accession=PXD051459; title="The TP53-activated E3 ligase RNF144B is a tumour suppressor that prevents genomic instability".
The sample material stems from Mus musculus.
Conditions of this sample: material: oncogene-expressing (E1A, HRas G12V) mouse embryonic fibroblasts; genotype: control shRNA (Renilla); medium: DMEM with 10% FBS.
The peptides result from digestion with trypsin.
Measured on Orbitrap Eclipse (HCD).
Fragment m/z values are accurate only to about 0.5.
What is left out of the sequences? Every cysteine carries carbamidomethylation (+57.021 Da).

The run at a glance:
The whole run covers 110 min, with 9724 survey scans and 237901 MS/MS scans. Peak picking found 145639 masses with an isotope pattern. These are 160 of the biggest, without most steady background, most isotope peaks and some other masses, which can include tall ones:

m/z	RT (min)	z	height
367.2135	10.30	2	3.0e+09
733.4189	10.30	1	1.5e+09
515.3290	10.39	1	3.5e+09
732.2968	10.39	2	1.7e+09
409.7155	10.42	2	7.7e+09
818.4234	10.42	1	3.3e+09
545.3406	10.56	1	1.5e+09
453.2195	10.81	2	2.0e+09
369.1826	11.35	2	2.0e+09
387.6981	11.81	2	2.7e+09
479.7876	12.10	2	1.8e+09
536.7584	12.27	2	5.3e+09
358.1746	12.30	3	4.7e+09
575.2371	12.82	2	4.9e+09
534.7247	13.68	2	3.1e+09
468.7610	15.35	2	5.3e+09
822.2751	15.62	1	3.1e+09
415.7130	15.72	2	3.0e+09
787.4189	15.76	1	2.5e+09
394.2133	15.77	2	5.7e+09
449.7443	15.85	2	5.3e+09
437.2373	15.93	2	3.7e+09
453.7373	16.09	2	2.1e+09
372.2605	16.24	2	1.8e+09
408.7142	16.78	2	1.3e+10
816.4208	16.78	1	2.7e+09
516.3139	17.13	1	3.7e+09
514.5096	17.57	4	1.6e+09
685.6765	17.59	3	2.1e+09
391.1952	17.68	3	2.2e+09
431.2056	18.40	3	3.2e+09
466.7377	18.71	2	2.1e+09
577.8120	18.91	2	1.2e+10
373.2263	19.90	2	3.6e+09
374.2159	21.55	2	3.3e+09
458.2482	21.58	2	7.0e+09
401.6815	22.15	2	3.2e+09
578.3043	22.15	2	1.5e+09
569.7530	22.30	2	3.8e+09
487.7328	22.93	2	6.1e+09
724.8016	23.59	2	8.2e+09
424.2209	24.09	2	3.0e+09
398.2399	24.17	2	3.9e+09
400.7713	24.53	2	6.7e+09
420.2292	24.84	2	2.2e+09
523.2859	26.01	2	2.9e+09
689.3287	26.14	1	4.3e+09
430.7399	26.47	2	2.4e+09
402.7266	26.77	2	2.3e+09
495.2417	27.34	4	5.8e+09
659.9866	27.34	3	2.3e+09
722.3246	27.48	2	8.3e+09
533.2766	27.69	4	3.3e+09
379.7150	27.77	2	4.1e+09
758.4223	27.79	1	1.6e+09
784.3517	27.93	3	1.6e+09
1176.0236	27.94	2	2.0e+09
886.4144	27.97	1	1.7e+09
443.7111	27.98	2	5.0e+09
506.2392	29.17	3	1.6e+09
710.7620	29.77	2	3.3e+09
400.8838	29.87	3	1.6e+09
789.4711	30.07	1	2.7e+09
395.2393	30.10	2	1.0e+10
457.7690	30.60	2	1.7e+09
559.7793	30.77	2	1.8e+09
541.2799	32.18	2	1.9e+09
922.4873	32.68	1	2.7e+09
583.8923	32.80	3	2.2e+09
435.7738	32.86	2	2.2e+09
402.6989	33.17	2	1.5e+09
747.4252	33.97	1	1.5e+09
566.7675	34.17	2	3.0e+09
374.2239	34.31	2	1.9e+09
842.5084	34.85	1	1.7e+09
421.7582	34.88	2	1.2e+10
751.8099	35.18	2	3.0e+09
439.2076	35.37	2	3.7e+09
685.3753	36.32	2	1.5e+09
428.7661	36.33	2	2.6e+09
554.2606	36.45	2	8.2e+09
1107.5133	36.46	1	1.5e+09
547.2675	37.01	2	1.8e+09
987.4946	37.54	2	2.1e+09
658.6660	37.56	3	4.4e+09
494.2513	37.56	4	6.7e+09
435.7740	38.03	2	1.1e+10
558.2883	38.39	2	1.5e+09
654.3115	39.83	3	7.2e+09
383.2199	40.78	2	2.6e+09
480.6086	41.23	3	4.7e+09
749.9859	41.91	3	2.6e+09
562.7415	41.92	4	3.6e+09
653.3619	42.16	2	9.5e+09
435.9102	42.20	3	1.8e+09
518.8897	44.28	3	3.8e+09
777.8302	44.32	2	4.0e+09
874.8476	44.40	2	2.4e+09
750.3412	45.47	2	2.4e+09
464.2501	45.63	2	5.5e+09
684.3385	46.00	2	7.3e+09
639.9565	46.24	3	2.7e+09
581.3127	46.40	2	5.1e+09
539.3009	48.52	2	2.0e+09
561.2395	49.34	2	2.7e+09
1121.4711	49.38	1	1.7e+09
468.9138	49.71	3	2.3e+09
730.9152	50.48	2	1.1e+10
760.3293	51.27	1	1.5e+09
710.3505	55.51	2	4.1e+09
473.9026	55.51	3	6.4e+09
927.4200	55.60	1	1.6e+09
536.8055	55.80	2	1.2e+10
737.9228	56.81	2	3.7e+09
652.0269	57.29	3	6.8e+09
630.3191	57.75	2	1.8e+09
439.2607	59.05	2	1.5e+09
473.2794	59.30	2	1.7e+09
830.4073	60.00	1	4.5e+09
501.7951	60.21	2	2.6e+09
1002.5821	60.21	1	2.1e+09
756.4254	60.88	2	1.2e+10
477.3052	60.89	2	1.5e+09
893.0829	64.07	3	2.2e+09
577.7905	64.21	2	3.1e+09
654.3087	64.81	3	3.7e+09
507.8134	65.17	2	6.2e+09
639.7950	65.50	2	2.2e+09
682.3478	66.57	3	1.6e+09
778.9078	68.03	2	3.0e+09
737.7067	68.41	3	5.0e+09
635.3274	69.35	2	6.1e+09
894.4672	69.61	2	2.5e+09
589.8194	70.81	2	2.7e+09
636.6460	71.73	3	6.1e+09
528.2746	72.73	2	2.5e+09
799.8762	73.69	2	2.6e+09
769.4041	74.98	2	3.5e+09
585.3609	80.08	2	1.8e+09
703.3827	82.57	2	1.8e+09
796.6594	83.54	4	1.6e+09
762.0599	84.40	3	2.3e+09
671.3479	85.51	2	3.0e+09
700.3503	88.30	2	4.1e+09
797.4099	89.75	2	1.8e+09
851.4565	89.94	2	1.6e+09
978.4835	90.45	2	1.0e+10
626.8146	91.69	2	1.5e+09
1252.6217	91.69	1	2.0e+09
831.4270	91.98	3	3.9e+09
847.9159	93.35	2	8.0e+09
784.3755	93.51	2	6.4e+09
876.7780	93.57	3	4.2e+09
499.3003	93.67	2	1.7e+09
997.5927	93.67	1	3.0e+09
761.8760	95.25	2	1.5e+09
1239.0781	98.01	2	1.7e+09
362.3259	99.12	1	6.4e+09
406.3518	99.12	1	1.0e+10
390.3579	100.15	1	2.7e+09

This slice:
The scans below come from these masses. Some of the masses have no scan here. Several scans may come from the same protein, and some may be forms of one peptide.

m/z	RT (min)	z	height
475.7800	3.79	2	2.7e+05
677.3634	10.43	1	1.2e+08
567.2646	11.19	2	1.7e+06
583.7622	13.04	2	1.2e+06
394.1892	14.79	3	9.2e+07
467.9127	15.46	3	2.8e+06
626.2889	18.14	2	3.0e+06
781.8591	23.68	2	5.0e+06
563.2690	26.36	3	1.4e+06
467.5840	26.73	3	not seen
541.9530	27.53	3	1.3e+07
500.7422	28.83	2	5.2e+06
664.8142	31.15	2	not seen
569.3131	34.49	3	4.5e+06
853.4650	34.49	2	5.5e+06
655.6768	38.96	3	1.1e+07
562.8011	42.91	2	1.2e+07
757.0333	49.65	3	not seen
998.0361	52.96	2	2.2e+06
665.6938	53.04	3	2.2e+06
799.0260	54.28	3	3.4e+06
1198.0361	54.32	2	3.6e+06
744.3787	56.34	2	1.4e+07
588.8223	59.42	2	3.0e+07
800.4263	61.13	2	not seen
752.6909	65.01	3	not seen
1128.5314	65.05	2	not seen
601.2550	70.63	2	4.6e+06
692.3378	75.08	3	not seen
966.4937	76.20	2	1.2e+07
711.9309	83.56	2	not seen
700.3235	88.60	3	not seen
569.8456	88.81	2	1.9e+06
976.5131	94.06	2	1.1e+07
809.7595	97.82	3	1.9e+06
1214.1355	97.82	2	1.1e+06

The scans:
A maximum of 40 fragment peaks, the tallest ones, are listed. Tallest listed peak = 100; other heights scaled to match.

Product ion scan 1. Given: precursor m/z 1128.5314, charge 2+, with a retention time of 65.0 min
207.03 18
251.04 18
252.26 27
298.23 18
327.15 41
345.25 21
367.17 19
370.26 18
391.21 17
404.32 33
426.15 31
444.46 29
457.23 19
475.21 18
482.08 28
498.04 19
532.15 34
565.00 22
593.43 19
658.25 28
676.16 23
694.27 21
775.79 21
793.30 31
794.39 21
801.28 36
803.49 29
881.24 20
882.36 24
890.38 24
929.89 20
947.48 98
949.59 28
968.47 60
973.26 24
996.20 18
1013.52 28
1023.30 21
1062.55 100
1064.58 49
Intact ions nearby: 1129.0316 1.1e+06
Peptide call: AGDTVSYVICQDGSNLTATQR
How sure: 99%
Protein: DNA polymerase alpha catalytic subunit (Pola1, P33609)
Annotated peaks: 327.15 b4-H2O, 345.25 b4, 404.32 y3, 426.15 b5-H2O, 444.46 b5, 457.23 y4-H2O, 475.21 y4, 532.15 y10++, 676.16 y12++ or b7-H2O, 694.27 b7, 793.30 b8, 794.39 b8 13C, 803.49 y7, 890.38 y8, 947.48 y9, 1062.55 y10, 1064.58 y19++

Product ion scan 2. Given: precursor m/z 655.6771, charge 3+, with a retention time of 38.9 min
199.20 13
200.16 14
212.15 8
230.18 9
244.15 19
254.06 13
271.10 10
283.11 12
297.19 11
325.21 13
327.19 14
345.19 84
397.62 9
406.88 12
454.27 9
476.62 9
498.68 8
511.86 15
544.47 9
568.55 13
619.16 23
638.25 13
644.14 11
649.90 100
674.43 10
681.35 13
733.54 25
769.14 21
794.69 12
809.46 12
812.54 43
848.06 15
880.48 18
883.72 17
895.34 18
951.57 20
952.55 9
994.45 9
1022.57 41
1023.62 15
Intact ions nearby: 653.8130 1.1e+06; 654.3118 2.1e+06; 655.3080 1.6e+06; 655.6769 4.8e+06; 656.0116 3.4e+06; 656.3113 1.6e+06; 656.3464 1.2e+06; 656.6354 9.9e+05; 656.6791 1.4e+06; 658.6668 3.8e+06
Peptide call: QAAASATQTIAAAQHAASAPK
How sure: 99%
Protein: Talin-1 (Tln1, P26039)
Annotated peaks: 200.16 b2, 244.15 y2, 254.06 b3-NH3, 271.10 b3, 297.19 y3-H2O, 325.21 b4-NH3, 476.62 y10++, 498.68 b11-H2O++, 511.86 y11++, 544.47 y6, 568.55 y12++, 619.16 y13++, 649.90 p-H2O+++, 681.35 y7, 733.54 y15++, 769.14 y16++, 809.46 y8, 812.54 y17++, 848.06 y18++, 880.48 y9, 883.72 y19++, 951.57 y10, 952.55 y10 13C, 1022.57 y11, 1023.62 y11 13C

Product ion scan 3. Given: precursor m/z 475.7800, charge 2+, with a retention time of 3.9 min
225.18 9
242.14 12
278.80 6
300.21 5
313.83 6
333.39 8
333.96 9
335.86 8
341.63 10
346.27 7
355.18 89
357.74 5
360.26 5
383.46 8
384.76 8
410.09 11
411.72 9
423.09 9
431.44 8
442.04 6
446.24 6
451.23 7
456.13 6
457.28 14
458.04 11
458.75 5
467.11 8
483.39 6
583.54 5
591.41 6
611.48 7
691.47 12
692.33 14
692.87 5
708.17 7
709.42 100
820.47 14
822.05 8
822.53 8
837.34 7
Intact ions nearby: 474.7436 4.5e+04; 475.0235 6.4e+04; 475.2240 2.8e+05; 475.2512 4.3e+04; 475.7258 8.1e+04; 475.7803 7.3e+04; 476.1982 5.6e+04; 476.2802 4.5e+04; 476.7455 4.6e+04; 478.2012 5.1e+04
Peptide call: KLPAGTAHR
How sure: 99%
Protein: Ribosomal RNA processing protein 1 homolog A (Rrp1, P56183)
Annotated peaks: 225.18 b2-NH3, 242.14 b2, 355.18 y7++, 383.46 y3, 410.09 b4, 411.72 y8++, 692.33 y7-NH3, 709.42 y7, 822.53 y8

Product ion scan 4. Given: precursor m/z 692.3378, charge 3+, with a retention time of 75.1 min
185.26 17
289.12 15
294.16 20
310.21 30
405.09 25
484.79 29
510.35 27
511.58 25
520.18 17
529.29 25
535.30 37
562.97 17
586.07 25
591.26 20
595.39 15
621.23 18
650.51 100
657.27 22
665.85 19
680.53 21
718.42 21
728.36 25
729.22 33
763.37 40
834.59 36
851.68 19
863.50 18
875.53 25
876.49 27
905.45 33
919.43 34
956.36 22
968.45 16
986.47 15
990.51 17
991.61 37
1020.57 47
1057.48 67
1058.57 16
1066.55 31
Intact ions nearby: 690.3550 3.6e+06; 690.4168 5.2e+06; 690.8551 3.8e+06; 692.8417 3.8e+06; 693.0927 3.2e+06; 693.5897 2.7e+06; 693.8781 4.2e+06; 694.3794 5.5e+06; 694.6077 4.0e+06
Peptide call: APGQLECETAIAALN(deam)SCLR
How sure: 90%
Protein: Talin-1 (Tln1, P26039)
Annotated peaks: 484.79 b9-H2O++, 520.18 b10-H2O++, 529.29 b10++, 535.30 y4, 586.07 b11++, 621.23 b12++, 650.51 y5, 657.27 b13++, 728.36 a7, 763.37 y6, 834.59 y7, 905.45 y8, 968.45 b9-H2O, 986.47 b9, 1057.48 b10, 1058.57 b10 13C

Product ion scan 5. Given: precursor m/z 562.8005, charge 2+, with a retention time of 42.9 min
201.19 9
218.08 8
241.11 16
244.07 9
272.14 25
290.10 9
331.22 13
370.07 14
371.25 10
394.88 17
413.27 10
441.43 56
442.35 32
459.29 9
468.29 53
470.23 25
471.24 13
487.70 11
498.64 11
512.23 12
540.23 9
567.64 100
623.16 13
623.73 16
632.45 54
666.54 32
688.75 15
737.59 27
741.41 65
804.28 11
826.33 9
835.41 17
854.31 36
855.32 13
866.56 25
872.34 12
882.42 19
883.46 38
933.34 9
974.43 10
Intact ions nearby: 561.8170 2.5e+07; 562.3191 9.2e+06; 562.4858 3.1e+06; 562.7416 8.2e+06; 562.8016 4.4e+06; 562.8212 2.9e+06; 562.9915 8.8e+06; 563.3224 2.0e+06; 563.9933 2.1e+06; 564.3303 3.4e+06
Peptide call: EEEAVVPVPR
How sure: 99%
Protein: Nuclear pore complex protein Nup214 (Nup214, Q80U93)
Annotated peaks: 241.11 b2-H2O, 272.14 y2, 370.07 b3-H2O, 441.43 b4-H2O, 459.29 b4, 468.29 y4, 498.64 y9++, 540.23 b5-H2O, 567.64 y5, 666.54 y6, 737.59 y7, 835.41 b8-H2O, 866.56 y8

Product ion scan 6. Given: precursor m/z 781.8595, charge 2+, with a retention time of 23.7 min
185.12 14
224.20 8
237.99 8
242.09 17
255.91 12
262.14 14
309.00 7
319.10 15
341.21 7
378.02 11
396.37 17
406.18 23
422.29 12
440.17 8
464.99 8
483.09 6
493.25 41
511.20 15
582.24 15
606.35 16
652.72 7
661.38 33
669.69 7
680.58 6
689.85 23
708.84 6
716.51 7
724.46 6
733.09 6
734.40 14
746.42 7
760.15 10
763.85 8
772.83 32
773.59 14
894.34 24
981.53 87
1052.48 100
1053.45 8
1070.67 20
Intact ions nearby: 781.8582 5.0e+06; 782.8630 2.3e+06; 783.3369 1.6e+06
Peptide call: PSGPTAASCQLSSGDK
How sure: 99%
Protein: Nuclear pore complex protein Nup214 (Nup214, Q80U93)
Annotated peaks: 185.12 b2, 224.20 b3-H2O, 242.09 b3, 262.14 y2, 319.10 y3, 406.18 y4, 422.29 b5-H2O, 440.17 b5, 493.25 y5, 511.20 b6, 582.24 b7, 606.35 y6, 661.38 y13++, 689.85 y14++, 724.46 y15-H2O++, 734.40 y7, 772.83 p-H2O++, 894.34 y8, 981.53 y9, 1052.48 y10

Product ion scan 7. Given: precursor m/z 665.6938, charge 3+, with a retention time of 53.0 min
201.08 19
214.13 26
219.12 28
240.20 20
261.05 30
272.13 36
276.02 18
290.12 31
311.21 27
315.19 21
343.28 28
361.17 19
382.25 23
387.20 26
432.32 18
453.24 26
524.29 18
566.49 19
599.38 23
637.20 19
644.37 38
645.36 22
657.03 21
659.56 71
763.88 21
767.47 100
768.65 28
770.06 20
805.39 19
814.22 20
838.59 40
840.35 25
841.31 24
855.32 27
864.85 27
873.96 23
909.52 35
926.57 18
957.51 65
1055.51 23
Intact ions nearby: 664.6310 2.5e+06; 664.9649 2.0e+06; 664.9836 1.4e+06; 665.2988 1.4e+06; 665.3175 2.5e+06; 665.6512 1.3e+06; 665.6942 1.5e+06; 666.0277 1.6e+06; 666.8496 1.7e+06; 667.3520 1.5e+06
Peptide call: AFAAAAPAAAATTAAPAAAAAPAK
How sure: 90%
Protein: Large ribosomal subunit protein uL10 (Rplp0, P14869)
Annotated peaks: 201.08 b2-H2O or y2-NH3, 219.12 b2, 272.13 b3-H2O, 290.12 b3, 315.19 y3, 343.28 b4-H2O, 361.17 b4, 432.32 b5, 599.38 y7, 659.56 p-H2O+++, 767.47 y9, 768.65 y9 13C, 770.06 b19++, 805.39 b20++, 838.59 y10, 909.52 y11

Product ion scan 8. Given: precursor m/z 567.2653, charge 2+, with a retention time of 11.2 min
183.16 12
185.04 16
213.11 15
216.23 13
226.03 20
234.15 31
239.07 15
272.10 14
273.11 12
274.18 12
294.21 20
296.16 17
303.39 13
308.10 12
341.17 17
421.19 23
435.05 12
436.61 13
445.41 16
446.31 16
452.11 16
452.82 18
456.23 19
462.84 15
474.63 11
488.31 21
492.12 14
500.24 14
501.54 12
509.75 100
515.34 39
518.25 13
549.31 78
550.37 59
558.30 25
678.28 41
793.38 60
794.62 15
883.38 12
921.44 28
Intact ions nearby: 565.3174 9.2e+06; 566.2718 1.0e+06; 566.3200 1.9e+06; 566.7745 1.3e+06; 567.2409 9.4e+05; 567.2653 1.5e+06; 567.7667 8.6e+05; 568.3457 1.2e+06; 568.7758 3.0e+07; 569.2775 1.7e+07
Peptide call: DPQDYPDRK
How sure: 99%
Protein: DNA polymerase alpha catalytic subunit (Pola1, P33609)
Annotated peaks: 185.04 a2, 213.11 b2, 341.17 b3, 456.23 b4, 509.75 y8++, 515.34 y4, 558.30 p-H2O++, 678.28 y5, 793.38 y6, 921.44 y7

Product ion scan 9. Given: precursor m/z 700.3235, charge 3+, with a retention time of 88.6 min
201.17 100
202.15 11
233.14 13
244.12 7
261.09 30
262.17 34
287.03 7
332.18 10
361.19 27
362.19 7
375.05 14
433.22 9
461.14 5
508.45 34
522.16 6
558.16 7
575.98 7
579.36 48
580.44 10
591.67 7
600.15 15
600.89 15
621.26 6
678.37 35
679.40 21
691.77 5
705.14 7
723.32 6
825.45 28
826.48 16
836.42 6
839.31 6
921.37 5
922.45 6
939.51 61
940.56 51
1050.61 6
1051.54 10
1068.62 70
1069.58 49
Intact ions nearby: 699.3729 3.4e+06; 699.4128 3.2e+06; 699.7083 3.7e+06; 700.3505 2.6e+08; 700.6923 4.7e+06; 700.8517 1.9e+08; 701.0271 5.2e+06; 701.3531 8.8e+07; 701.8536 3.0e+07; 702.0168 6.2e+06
Peptide call: unknown

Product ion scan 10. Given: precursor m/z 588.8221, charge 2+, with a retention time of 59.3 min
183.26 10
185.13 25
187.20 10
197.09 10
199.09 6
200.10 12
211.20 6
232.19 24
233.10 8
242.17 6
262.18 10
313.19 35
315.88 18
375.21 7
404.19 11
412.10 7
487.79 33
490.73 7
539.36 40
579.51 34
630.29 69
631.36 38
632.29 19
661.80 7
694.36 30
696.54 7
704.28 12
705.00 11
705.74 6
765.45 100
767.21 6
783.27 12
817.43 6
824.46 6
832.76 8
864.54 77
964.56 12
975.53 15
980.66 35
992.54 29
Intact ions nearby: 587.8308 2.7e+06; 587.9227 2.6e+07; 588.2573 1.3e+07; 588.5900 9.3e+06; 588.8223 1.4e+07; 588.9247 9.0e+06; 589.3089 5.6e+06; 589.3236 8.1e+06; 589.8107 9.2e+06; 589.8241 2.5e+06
Peptide call: ALQVADGFISR
How sure: 99%
Protein: Macrophage-capping protein (Capg, Q99LB4)
Annotated peaks: 185.13 b2, 262.18 y2, 313.19 b3, 375.21 y3, 694.36 y6, 765.45 y7, 864.54 y8, 975.53 y9-NH3, 992.54 y9

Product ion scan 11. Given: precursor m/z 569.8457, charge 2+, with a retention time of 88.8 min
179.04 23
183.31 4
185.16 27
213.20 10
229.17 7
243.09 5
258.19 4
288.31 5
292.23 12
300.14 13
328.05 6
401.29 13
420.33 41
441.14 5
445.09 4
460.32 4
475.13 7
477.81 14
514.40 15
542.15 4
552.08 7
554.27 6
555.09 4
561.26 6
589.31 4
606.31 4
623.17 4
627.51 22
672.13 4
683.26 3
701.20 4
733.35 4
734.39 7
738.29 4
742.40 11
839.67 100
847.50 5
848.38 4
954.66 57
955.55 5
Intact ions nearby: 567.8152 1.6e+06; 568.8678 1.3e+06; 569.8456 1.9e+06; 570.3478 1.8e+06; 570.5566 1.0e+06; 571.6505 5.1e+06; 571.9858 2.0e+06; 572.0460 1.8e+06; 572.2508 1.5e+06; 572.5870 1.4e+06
Peptide call: ALDPDLLLLR
How sure: 99%
Protein: Cell cycle and apoptosis regulator protein 2 (Ccar2, Q8VDP4)
Annotated peaks: 185.16 b2, 288.31 y2, 300.14 b3, 401.29 y3, 420.33 y7++, 477.81 y8++, 514.40 y4, 627.51 y5, 738.29 b7, 742.40 y6, 839.67 y7, 954.66 y8, 955.55 y8 13C

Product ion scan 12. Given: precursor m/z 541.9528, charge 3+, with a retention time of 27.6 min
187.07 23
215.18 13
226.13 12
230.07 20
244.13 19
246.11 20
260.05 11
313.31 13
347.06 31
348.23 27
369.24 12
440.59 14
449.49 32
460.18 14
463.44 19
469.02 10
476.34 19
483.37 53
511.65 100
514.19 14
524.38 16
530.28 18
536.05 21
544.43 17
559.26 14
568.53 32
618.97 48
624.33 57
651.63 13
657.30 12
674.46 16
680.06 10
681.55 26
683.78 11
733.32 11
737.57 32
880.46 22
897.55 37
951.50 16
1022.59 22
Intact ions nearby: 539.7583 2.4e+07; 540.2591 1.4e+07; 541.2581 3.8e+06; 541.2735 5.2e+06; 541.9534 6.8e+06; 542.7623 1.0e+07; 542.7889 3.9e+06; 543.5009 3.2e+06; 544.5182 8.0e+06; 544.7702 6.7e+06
Relative to scan 2, this peptide measures about 341.17 Da lighter. Shared peaks include scan 2's y9, y10, y10++, y11, y11++, y12++, y13++ and y15++.
Peptide call: SATQTIAAAQHAASAPK
How sure: 99%
Protein: Talin-1 (Tln1, P26039)
Annotated peaks: 226.13 y2-H2O, 244.13 y2, 260.05 b3, 463.44 b10-H2O++, 476.34 y10++, 511.65 y11++, 536.05 p-H2O+++, 544.43 y6, 568.53 y12++, 618.97 y13++, 733.32 y15++, 880.46 y9, 951.50 y10, 1022.59 y11

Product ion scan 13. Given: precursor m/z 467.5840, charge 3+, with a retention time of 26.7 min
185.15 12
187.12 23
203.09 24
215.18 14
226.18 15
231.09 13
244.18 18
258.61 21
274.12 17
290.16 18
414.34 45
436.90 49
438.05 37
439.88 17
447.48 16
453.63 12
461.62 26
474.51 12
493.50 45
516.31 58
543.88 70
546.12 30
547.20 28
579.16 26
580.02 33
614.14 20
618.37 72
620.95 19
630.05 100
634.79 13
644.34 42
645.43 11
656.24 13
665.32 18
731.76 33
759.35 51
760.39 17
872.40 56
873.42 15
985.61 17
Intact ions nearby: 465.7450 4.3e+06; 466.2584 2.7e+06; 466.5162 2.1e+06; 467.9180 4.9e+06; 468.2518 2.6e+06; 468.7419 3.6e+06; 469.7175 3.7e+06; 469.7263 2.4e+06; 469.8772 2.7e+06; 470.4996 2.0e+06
Peptide call: AATATILDKPEDR
How sure: 99%
Protein: D-dopachrome decarboxylase (Ddt, O35215)
Annotated peaks: 226.18 b3-H2O, 244.18 b3, 258.61 y4++, 290.16 y2, 436.90 y7++, 461.62 p-H2O+++, 493.50 y8++, 516.31 y4, 543.88 y9++, 579.16 y10++, 614.14 b12++, 620.95 y11-H2O++, 630.05 y11++, 644.34 y5, 645.43 y5 13C, 665.32 y12++, 759.35 y6, 760.39 y6 13C, 872.40 y7, 873.42 y7 13C, 985.61 y8

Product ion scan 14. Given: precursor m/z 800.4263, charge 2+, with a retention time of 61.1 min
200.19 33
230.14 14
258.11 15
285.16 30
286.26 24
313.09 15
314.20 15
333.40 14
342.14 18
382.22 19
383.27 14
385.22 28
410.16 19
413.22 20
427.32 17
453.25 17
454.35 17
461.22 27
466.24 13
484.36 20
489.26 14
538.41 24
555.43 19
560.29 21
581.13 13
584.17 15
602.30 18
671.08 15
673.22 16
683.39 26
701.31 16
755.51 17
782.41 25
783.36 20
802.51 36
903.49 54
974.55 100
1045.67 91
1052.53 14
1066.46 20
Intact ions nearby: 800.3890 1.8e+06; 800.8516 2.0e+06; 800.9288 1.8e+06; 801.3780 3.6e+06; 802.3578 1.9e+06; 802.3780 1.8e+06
Peptide call: AAGLNQAATELVQASR
How sure: 99%
Protein: Talin-1 (Tln1, P26039)
Annotated peaks: 200.19 b3, 285.16 a4, 427.32 b5, 461.22 y4, 538.41 b6-NH3, 555.43 b6, 560.29 y5, 802.51 y7, 903.49 y8, 974.55 y9, 1045.67 y10

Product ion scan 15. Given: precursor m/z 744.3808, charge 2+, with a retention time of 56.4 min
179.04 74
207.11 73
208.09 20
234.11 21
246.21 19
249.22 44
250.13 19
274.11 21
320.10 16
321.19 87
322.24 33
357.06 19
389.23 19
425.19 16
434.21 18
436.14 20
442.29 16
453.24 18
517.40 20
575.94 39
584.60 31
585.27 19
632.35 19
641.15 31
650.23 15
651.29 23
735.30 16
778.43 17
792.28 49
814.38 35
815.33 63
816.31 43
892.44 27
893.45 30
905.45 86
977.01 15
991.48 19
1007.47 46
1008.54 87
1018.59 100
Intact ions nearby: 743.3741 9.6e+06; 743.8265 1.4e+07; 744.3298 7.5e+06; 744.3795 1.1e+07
Peptide call: GGNQLLLCDQELK
How sure: 99%
Protein: HAUS augmin-like complex subunit 3 (Haus3, Q8QZX2)
Annotated peaks: 357.06 b4, 389.23 y3, 442.29 a5, 453.24 b5-NH3, 517.40 y4, 632.35 y5, 735.30 p-H2O++, 792.28 y6, 905.45 y7, 1018.59 y8

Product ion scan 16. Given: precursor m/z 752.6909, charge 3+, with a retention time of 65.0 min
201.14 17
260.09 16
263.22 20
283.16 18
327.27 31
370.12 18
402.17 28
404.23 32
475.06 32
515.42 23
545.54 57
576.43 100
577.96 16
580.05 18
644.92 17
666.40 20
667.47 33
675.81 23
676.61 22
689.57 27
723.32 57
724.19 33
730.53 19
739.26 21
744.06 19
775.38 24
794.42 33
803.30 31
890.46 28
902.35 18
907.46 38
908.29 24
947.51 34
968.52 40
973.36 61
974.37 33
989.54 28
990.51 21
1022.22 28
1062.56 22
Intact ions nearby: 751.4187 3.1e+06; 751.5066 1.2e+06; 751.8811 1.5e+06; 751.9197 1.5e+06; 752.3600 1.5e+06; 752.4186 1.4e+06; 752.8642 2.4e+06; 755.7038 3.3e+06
Same neutral mass as scan 1, at another charge and at about the same time. Shared peaks include scan 1's y3, y4, y7, y8, y9 and y10.
Peptide call: AGDTVSYVICQDGSNLTATQR
How sure: 90%
Protein: DNA polymerase alpha catalytic subunit (Pola1, P33609)
Annotated peaks: 402.17 y7++, 404.23 y3, 475.06 y4, 576.43 y5, 666.40 a7, 675.81 y12++, 689.57 y6, 775.38 b8-H2O or b15-H2O++, 803.30 y7, 890.46 y8, 947.51 y9, 968.52 b19-H2O++, 1062.56 y10

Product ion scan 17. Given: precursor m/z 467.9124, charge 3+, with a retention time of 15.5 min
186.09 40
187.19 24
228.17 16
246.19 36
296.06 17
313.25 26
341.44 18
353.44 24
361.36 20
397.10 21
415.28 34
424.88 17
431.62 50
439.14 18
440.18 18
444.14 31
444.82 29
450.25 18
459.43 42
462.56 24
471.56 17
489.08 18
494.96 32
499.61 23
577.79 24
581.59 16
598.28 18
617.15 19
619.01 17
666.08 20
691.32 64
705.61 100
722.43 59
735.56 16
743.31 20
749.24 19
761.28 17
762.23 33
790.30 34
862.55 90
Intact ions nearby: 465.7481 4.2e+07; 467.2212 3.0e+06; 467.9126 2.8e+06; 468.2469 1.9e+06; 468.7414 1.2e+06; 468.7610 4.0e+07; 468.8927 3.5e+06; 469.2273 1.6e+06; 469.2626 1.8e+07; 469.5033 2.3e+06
Peptide call: APASSPSVSEDVKK
How sure: 99%
Protein: Solute carrier family 4 (anion exchanger), member 1, adaptor protein (Slc4a1ap, E9PX68)
Annotated peaks: 353.44 y6++ or y10-H2O+++, 489.08 y4, 494.96 y9++, 598.28 b7, 617.15 y12++, 666.08 y13++, 705.61 y6

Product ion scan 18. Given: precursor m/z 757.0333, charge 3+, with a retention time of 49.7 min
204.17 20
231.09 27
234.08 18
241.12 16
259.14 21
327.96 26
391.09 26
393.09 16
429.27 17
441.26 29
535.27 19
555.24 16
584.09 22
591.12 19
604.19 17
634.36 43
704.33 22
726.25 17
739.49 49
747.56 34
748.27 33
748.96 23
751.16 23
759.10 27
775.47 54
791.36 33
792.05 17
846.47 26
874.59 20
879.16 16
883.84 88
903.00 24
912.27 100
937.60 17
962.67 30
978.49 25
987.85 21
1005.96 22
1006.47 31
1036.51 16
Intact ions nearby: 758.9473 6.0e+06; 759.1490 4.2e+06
Peptide call: EESTGPSPTHTGELAAIEVESK
How sure: 90%
Protein: Sorting nexin-15 (Snx15, Q91WE1)
Annotated peaks: 231.09 a2, 234.08 y2, 241.12 b2-H2O, 259.14 b2, 429.27 b4-H2O, 591.12 y5 or b12++, 704.33 y6, 748.27 b15++, 751.16 p-H2O+++, 775.47 y7, 791.36 y15++, 846.47 y8, 874.59 y17-H2O++, 883.84 y17++, 903.00 y18-H2O++, 912.27 y18++, 962.67 y19++, 1006.47 y20++

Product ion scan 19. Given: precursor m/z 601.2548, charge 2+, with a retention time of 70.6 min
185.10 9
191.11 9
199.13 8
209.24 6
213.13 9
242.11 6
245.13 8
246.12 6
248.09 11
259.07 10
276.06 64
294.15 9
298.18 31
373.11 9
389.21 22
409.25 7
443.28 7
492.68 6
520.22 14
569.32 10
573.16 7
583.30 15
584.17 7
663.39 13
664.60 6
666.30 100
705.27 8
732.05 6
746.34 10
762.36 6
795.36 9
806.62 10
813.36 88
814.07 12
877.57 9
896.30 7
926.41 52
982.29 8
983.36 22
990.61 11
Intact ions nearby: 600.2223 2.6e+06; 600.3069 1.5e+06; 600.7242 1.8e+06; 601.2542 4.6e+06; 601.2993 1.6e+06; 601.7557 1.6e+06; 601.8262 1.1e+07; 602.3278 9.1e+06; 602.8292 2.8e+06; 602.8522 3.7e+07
Peptide call: DCIFPCDFK
How sure: 99%
Protein: DNA polymerase alpha catalytic subunit (Pola1, P33609)
Annotated peaks: 248.09 a2, 259.07 b2-NH3, 276.06 b2, 294.15 y2, 389.21 b3, 409.25 y3, 569.32 y4, 666.30 y5, 795.36 y6-H2O, 813.36 y6, 926.41 y7

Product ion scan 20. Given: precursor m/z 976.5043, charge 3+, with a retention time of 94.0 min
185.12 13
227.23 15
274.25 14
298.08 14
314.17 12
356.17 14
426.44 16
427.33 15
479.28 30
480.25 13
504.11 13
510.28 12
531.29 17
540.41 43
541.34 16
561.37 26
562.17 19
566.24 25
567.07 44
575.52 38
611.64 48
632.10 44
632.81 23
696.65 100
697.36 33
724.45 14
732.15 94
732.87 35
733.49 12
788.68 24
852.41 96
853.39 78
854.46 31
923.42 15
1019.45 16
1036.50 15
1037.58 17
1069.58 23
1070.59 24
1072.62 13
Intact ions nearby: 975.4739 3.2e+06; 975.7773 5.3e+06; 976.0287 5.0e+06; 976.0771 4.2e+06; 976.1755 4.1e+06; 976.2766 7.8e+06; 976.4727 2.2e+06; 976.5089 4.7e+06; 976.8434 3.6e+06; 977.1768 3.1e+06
Peptide call: N(deam)HVQPYIPSILEALMVPTSQGFTEVR
How sure: 80%
Other possibilities: NHVQ(deam)PYIPSILEALMVPTSQGFTEVR (prob. 10%)
Protein: Protein Niban 2 (Niban2, Q8R1F1)
Annotated peaks for the leading candidate: 274.25 y2, 504.11 y4, 561.37 y10++, 632.81 b11++, 697.36 b12++, 732.87 y13++ or b13++, 923.42 y8, 1019.45 b9-H2O, 1037.58 b9

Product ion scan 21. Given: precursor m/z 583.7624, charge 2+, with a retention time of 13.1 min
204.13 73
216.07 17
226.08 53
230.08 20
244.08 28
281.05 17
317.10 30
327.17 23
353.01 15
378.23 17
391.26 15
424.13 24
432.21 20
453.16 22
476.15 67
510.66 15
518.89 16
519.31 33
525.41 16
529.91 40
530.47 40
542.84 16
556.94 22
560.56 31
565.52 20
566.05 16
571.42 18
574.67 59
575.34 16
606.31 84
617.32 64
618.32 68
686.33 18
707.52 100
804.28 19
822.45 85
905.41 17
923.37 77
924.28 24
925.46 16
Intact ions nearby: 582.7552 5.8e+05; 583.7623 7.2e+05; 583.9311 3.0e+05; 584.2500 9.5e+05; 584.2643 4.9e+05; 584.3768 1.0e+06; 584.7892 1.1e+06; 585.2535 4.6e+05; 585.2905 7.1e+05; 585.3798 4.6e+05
Peptide call: ENTDTSSDIGK
How sure: 99%
Protein: Claspin (Clspn, Q80YR7)
Annotated peaks: 204.13 y2, 216.07 a2, 226.08 b2-H2O, 244.08 b2, 317.10 a3, 327.17 b3-H2O, 432.21 y4, 519.31 y5, 574.67 p-H2O++, 606.31 y6, 707.52 y7, 822.45 y8, 905.41 y9-H2O, 923.37 y9, 924.28 y9 13C

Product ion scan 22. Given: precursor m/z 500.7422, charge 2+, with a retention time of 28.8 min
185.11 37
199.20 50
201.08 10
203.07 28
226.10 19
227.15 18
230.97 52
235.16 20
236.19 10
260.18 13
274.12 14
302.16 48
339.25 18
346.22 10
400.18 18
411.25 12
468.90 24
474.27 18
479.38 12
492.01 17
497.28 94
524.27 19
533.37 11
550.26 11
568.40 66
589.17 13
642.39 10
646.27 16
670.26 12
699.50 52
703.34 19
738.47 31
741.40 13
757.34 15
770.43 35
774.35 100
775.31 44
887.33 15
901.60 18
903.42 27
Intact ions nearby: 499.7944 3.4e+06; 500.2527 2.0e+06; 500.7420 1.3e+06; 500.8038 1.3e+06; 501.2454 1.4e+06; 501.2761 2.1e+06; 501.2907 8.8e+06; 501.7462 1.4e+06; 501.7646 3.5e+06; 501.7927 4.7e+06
Peptide call: DDAMAPGPVK
How sure: 99%
Protein: Protein diaphanous homolog 1 (Diaph1, O08808)
Annotated peaks: 203.07 a2, 230.97 b2, 274.12 a3, 302.16 b3, 400.18 y4, 492.01 p-H2O++, 497.28 y5, 568.40 y6, 699.50 y7, 770.43 y8

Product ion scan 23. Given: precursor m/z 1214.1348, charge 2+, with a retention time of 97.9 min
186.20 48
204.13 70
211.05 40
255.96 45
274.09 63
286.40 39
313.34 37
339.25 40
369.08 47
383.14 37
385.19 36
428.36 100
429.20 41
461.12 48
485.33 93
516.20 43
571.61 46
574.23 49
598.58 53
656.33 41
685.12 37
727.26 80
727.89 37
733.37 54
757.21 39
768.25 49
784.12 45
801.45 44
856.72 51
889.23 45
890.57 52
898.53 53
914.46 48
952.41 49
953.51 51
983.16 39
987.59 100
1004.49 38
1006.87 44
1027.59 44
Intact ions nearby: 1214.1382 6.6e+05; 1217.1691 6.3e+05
Peptide call: LCGNEVQILSNLVMEELGPALK
How sure: 99%
Protein: Protein Niban 2 (Niban2, Q8R1F1)
Annotated peaks: 274.09 b2, 428.36 y4, 485.33 y5, 574.23 b5, 656.33 b6-NH3, 801.45 b7, 914.46 b8, 987.59 y9, 1027.59 b9

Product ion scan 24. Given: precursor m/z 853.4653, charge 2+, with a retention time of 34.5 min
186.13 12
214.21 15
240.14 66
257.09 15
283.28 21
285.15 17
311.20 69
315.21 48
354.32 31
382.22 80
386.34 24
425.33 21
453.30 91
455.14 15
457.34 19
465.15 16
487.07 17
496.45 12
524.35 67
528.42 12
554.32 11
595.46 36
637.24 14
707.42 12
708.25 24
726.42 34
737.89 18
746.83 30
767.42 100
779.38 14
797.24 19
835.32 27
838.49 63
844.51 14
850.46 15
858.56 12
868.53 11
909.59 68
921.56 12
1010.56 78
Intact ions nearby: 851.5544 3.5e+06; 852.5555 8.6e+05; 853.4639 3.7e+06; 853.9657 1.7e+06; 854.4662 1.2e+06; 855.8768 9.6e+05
Relative to scan 7, the neutral mass is about 289.14 Da lighter. Recurring here: that scan's y3, y9, y10 and y11.
Peptide call: AAAPAAAATTAAPAAAAAPAK
How sure: 99%
Protein: Large ribosomal subunit protein uL10 (Rplp0, P14869)
Annotated peaks: 186.13 a3, 214.21 b3, 283.28 a4, 311.20 b4, 315.21 y3, 382.22 b5, 386.34 y4, 425.33 a6, 453.30 b6, 457.34 y5, 524.35 b7, 528.42 y6, 595.46 b8, 737.89 y18-H2O++, 746.83 y18++, 767.42 y9, 779.38 b10-H2O, 838.49 y10, 844.51 p-H2O++, 850.46 b11-H2O, 868.53 b11, 909.59 y11, 921.56 b12-H2O, 1010.56 y12

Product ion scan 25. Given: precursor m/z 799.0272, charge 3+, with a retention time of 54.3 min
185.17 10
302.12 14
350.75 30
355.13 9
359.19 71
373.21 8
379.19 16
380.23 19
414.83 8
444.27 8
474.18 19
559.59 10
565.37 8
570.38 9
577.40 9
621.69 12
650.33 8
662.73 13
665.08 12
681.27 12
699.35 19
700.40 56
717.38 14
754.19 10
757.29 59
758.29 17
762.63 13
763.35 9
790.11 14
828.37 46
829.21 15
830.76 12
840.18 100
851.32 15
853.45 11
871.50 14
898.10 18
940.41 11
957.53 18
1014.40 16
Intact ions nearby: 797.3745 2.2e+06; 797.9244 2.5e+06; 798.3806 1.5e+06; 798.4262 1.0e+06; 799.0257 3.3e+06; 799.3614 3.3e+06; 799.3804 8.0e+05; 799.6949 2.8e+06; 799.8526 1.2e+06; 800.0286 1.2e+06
Peptide call: SGIGTGDEPGPQGLN(deam)GEAGPEDPSR
How sure: 95%
Protein: Protein phosphatase 1G (Ppm1g, Q61074)
Annotated peaks: 302.12 y5++, 350.75 y6++, 359.19 y3, 379.19 y7++, 414.83 y8++, 474.18 y4, 565.37 y11++, 577.40 b13++, 621.69 y12++, 650.33 y13++, 699.35 b8-H2O, 700.40 y6, 717.38 b8, 757.29 y7, 758.29 y7 13C, 763.35 y15++, 828.37 y8, 829.21 y8 13C, 840.18 y17++, 853.45 b10-H2O, 871.50 b10, 940.41 y9-NH3 or a11, 957.53 y9, 1014.40 y10

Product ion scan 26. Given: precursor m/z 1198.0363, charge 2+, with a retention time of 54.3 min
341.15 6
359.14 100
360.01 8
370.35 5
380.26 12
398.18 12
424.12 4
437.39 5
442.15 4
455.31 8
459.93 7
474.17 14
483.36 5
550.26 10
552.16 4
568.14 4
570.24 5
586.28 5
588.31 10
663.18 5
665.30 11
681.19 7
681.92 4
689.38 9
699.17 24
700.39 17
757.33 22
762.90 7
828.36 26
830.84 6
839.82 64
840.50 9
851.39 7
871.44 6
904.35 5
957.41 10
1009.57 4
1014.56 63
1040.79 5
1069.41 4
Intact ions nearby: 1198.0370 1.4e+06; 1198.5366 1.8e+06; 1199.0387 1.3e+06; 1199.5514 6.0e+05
The same neutral mass as scan 25, in a different charge state and at about the same time. Recurring here: scan 25's y3, y4, y7, y8, y9, y10, y15++ and y17++.
Peptide call: SGIGTGDEPGPQGLN(deam)GEAGPEDPSR
How sure: 98%
Protein: Protein phosphatase 1G (Ppm1g, Q61074)
Annotated peaks: 341.15 y3-H2O, 359.14 y3, 360.01 y3 13C, 398.18 b5-H2O, 455.31 b6-H2O, 474.17 y4, 570.24 b7-H2O, 586.28 y5-NH3, 588.31 b7, 689.38 a8, 699.17 b8-H2O, 757.33 y7, 762.90 y15++, 828.36 y8, 839.82 y17++, 871.44 b10, 904.35 y18++, 957.41 y9, 1014.56 y10, 1069.41 y22++

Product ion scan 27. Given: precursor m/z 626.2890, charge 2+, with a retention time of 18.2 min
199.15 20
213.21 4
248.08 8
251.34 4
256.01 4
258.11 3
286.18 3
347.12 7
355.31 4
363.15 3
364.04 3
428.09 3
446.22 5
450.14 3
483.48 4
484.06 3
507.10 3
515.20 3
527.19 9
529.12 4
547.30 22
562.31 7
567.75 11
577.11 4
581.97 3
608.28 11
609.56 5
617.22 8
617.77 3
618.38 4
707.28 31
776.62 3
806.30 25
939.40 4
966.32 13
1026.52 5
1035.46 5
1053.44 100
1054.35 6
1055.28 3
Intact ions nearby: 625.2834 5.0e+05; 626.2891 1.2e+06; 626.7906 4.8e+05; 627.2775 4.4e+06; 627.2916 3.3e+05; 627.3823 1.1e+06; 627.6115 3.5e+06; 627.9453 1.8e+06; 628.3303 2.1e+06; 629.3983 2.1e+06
Peptide call: VVSCVCPSSEK
How sure: 99%
Protein: Serine/threonine-protein phosphatase 4 regulatory subunit 2 (Ppp4r2, Q0VGB7)
Annotated peaks: 199.15 b2, 286.18 b3, 363.15 y3, 446.22 b4, 450.14 y4, 527.19 y9++ or b5-H2O, 547.30 y5, 567.75 y10-H2O++, 707.28 y6, 806.30 y7, 966.32 y8, 1035.46 y9-H2O, 1053.44 y9, 1054.35 y9 13C

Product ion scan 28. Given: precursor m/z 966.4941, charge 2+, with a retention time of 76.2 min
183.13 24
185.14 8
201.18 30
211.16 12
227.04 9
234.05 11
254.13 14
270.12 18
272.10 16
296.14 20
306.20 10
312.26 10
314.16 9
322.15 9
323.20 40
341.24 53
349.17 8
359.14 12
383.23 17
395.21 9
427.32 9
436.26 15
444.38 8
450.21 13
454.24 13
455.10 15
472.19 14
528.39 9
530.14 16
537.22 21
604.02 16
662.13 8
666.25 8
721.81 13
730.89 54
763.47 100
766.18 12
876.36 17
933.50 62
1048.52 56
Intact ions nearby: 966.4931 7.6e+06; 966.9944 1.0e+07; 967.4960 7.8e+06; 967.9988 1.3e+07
Peptide call: LSLSAPLTTN(deam)GLPESTDSK
How sure: 98%
Protein: Serine/threonine-protein phosphatase 4 regulatory subunit 2 (Ppp4r2, Q0VGB7)
Annotated peaks: 183.13 b2-H2O, 201.18 b2, 234.05 y2, 296.14 b3-H2O, 314.16 b3, 349.17 y3, 383.23 b4-H2O, 444.38 a5, 450.21 y4, 454.24 b5-H2O, 472.19 b5, 537.22 y5, 666.25 y6, 730.89 y14++, 763.47 y7, 876.36 y8, 933.50 y9, 1048.52 y10

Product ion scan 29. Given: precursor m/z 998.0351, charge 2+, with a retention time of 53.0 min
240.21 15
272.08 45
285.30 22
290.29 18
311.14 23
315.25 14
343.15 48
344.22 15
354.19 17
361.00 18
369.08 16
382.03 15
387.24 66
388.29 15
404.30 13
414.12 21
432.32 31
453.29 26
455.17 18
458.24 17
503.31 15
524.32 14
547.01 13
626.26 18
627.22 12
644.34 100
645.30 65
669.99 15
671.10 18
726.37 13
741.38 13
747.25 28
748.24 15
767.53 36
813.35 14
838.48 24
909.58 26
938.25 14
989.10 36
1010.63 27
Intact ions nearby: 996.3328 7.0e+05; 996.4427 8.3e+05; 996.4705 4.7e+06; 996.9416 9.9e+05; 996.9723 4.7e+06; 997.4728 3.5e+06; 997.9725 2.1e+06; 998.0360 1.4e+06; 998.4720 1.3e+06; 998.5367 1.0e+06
Same neutral mass as scan 7, at another charge and at about the same time. Recurring here: scan 7's b3, b5, y3, y9, y10 and y11.
Peptide call: AFAAAAPAAAATTAAPAAAAAPAK
How sure: 99%
Protein: Large ribosomal subunit protein uL10 (Rplp0, P14869)
Annotated peaks: 290.29 b3, 315.25 y3, 343.15 b4-H2O, 404.30 a5, 432.32 b5, 503.31 b6, 747.25 y18++, 767.53 y9, 813.35 b10, 838.48 y10, 909.58 y11, 989.10 p-H2O++, 1010.63 y12

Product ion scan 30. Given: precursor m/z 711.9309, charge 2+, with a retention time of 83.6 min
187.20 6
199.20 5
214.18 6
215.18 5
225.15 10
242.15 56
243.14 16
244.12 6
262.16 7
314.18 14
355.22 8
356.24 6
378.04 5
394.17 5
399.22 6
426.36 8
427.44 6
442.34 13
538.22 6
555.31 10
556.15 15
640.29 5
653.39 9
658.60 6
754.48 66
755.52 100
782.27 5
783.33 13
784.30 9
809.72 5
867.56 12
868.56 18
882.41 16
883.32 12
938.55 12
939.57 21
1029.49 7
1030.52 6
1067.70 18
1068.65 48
Peptide call: not identified

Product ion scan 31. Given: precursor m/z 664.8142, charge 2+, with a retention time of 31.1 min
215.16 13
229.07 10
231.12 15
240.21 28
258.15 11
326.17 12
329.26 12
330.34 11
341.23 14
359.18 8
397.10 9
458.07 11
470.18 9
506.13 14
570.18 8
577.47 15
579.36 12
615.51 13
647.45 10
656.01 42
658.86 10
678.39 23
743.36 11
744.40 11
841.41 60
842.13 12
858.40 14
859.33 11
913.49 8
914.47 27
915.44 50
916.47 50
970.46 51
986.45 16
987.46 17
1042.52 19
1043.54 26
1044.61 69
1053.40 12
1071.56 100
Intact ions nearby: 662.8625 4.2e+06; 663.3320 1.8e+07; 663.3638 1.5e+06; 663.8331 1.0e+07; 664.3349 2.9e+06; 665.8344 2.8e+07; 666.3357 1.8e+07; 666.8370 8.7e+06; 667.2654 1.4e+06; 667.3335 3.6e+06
Peptide call: GSITEYTATEEK
How sure: 99%
Protein: BCL2/adenovirus E1B 19 kDa protein-interacting protein 2 (Bnip2, O54940)
Annotated peaks: 240.21 b3-H2O, 258.15 b3, 341.23 b4-H2O, 359.18 b4, 470.18 b5-H2O, 506.13 y4, 577.47 y5, 656.01 p-H2O++, 678.39 y6, 841.41 y7, 970.46 y8, 1053.40 b10, 1071.56 y9

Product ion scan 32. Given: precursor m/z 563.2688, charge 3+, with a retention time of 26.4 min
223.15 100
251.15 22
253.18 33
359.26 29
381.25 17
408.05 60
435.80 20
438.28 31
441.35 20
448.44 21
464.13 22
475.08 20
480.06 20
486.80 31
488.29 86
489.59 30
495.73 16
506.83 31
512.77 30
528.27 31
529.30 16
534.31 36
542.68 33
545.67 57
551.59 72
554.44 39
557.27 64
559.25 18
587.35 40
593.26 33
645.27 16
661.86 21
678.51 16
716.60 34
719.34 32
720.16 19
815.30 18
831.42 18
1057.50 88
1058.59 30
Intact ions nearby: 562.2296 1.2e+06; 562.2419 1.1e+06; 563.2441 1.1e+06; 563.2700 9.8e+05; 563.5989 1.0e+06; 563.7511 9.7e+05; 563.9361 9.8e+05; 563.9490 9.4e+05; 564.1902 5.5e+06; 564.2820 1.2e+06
Peptide call: SYDHKPEDEVELAR
How sure: 99%
Protein: Protein phosphatase 1G (Ppm1g, Q61074)
Annotated peaks: 223.15 a2, 251.15 b2, 359.26 y3, 486.80 b8++, 488.29 y4, 534.31 y13+++, 551.59 b9++, 557.27 p-H2O+++, 587.35 y5, 593.26 y10++, 661.86 y11++, 716.60 y6, 719.34 y12++, 831.42 y7, 1057.50 y9, 1058.59 y9 13C

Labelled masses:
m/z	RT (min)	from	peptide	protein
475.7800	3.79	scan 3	KLPAGTAHR	Rrp1
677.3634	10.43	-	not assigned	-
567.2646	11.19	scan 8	DPQDYPDRK	Pola1
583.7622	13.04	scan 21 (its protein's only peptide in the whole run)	ENTDTSSDIGK	Clspn (rests on one peptide)
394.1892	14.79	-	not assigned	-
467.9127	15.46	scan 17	APASSPSVSEDVKK	Slc4a1ap
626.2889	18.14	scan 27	VVSCVCPSSEK	Ppp4r2
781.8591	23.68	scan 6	PSGPTAASCQLSSGDK	Nup214
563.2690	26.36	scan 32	SYDHKPEDEVELAR	Ppm1g
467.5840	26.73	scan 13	AATATILDKPEDR	Ddt
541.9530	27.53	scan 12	SATQTIAAAQHAASAPK	Tln1
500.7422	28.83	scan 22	DDAMAPGPVK	Diaph1
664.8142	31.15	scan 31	GSITEYTATEEK	Bnip2
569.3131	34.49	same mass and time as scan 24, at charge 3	AAAPAAAATTAAPAAAAAPAK	Rplp0
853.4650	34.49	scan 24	AAAPAAAATTAAPAAAAAPAK	Rplp0
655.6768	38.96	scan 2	QAAASATQTIAAAQHAASAPK	Tln1
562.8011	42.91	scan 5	EEEAVVPVPR	Nup214
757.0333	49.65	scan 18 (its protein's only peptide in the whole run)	EESTGPSPTHTGELAAIEVESK	Snx15 (rests on one peptide)
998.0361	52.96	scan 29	AFAAAAPAAAATTAAPAAAAAPAK	Rplp0
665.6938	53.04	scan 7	AFAAAAPAAAATTAAPAAAAAPAK	Rplp0
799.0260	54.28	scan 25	SGIGTGDEPGPQGLN(deam)GEAGPEDPSR	Ppm1g
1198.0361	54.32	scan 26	SGIGTGDEPGPQGLN(deam)GEAGPEDPSR	Ppm1g
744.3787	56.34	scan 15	GGNQLLLCDQELK	Haus3
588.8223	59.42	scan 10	ALQVADGFISR	Capg
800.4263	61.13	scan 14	AAGLNQAATELVQASR	Tln1
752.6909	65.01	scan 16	AGDTVSYVICQDGSNLTATQR	Pola1
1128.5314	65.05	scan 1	AGDTVSYVICQDGSNLTATQR	Pola1
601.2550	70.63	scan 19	DCIFPCDFK	Pola1
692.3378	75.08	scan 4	APGQLECETAIAALN(deam)SCLR	Tln1
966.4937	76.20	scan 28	LSLSAPLTTN(deam)GLPESTDSK	Ppp4r2
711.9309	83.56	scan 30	not assigned	-
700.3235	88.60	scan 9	not assigned	-
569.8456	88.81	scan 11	ALDPDLLLLR	Ccar2
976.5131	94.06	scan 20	N(deam)HVQPYIPSILEALMVPTSQGFTEVR (site uncertain)	Niban2
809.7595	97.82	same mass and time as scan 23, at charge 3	LCGNEVQILSNLVMEELGPALK	Niban2
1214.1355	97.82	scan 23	LCGNEVQILSNLVMEELGPALK	Niban2

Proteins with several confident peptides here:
- Scans 1, 8, 16 and 19: 3 peptides of DNA polymerase alpha catalytic subunit (Pola1, P33609). These scans cover residues 595-603, 1146-1154 and 1175-1195 of its 1465 residues.
- Scans 2, 4, 12 and 14: 4 peptides of Talin-1 (Tln1, P26039). These scans cover residues 923-943, 1246-1261 and 1655-1673 of its 2541 residues.
- Scans 5 and 6: 2 peptides of Nuclear pore complex protein Nup214 (Nup214, Q80U93). These scans cover residues 1011-1020 and 1180-1195 of its 2085 residues.
- Scans 7, 24 and 29: 2 peptides of Large ribosomal subunit protein uL10 (Rplp0, P14869). These scans cover residues 274-297 of its 317 residues.
- Scans 20 and 23: 2 peptides of Protein Niban 2 (Niban2, Q8R1F1). These scans cover residues 229-250 and 337-362 of its 749 residues.
- Scans 25, 26 and 32: 2 peptides of Protein phosphatase 1G (Ppm1g, Q61074). These scans cover residues 173-197 and 360-373 of its 542 residues.
- Scans 27 and 28: 2 peptides of Serine/threonine-protein phosphatase 4 regulatory subunit 2 (Ppp4r2, Q0VGB7). These scans cover residues 131-141 and 182-200 of its 417 residues.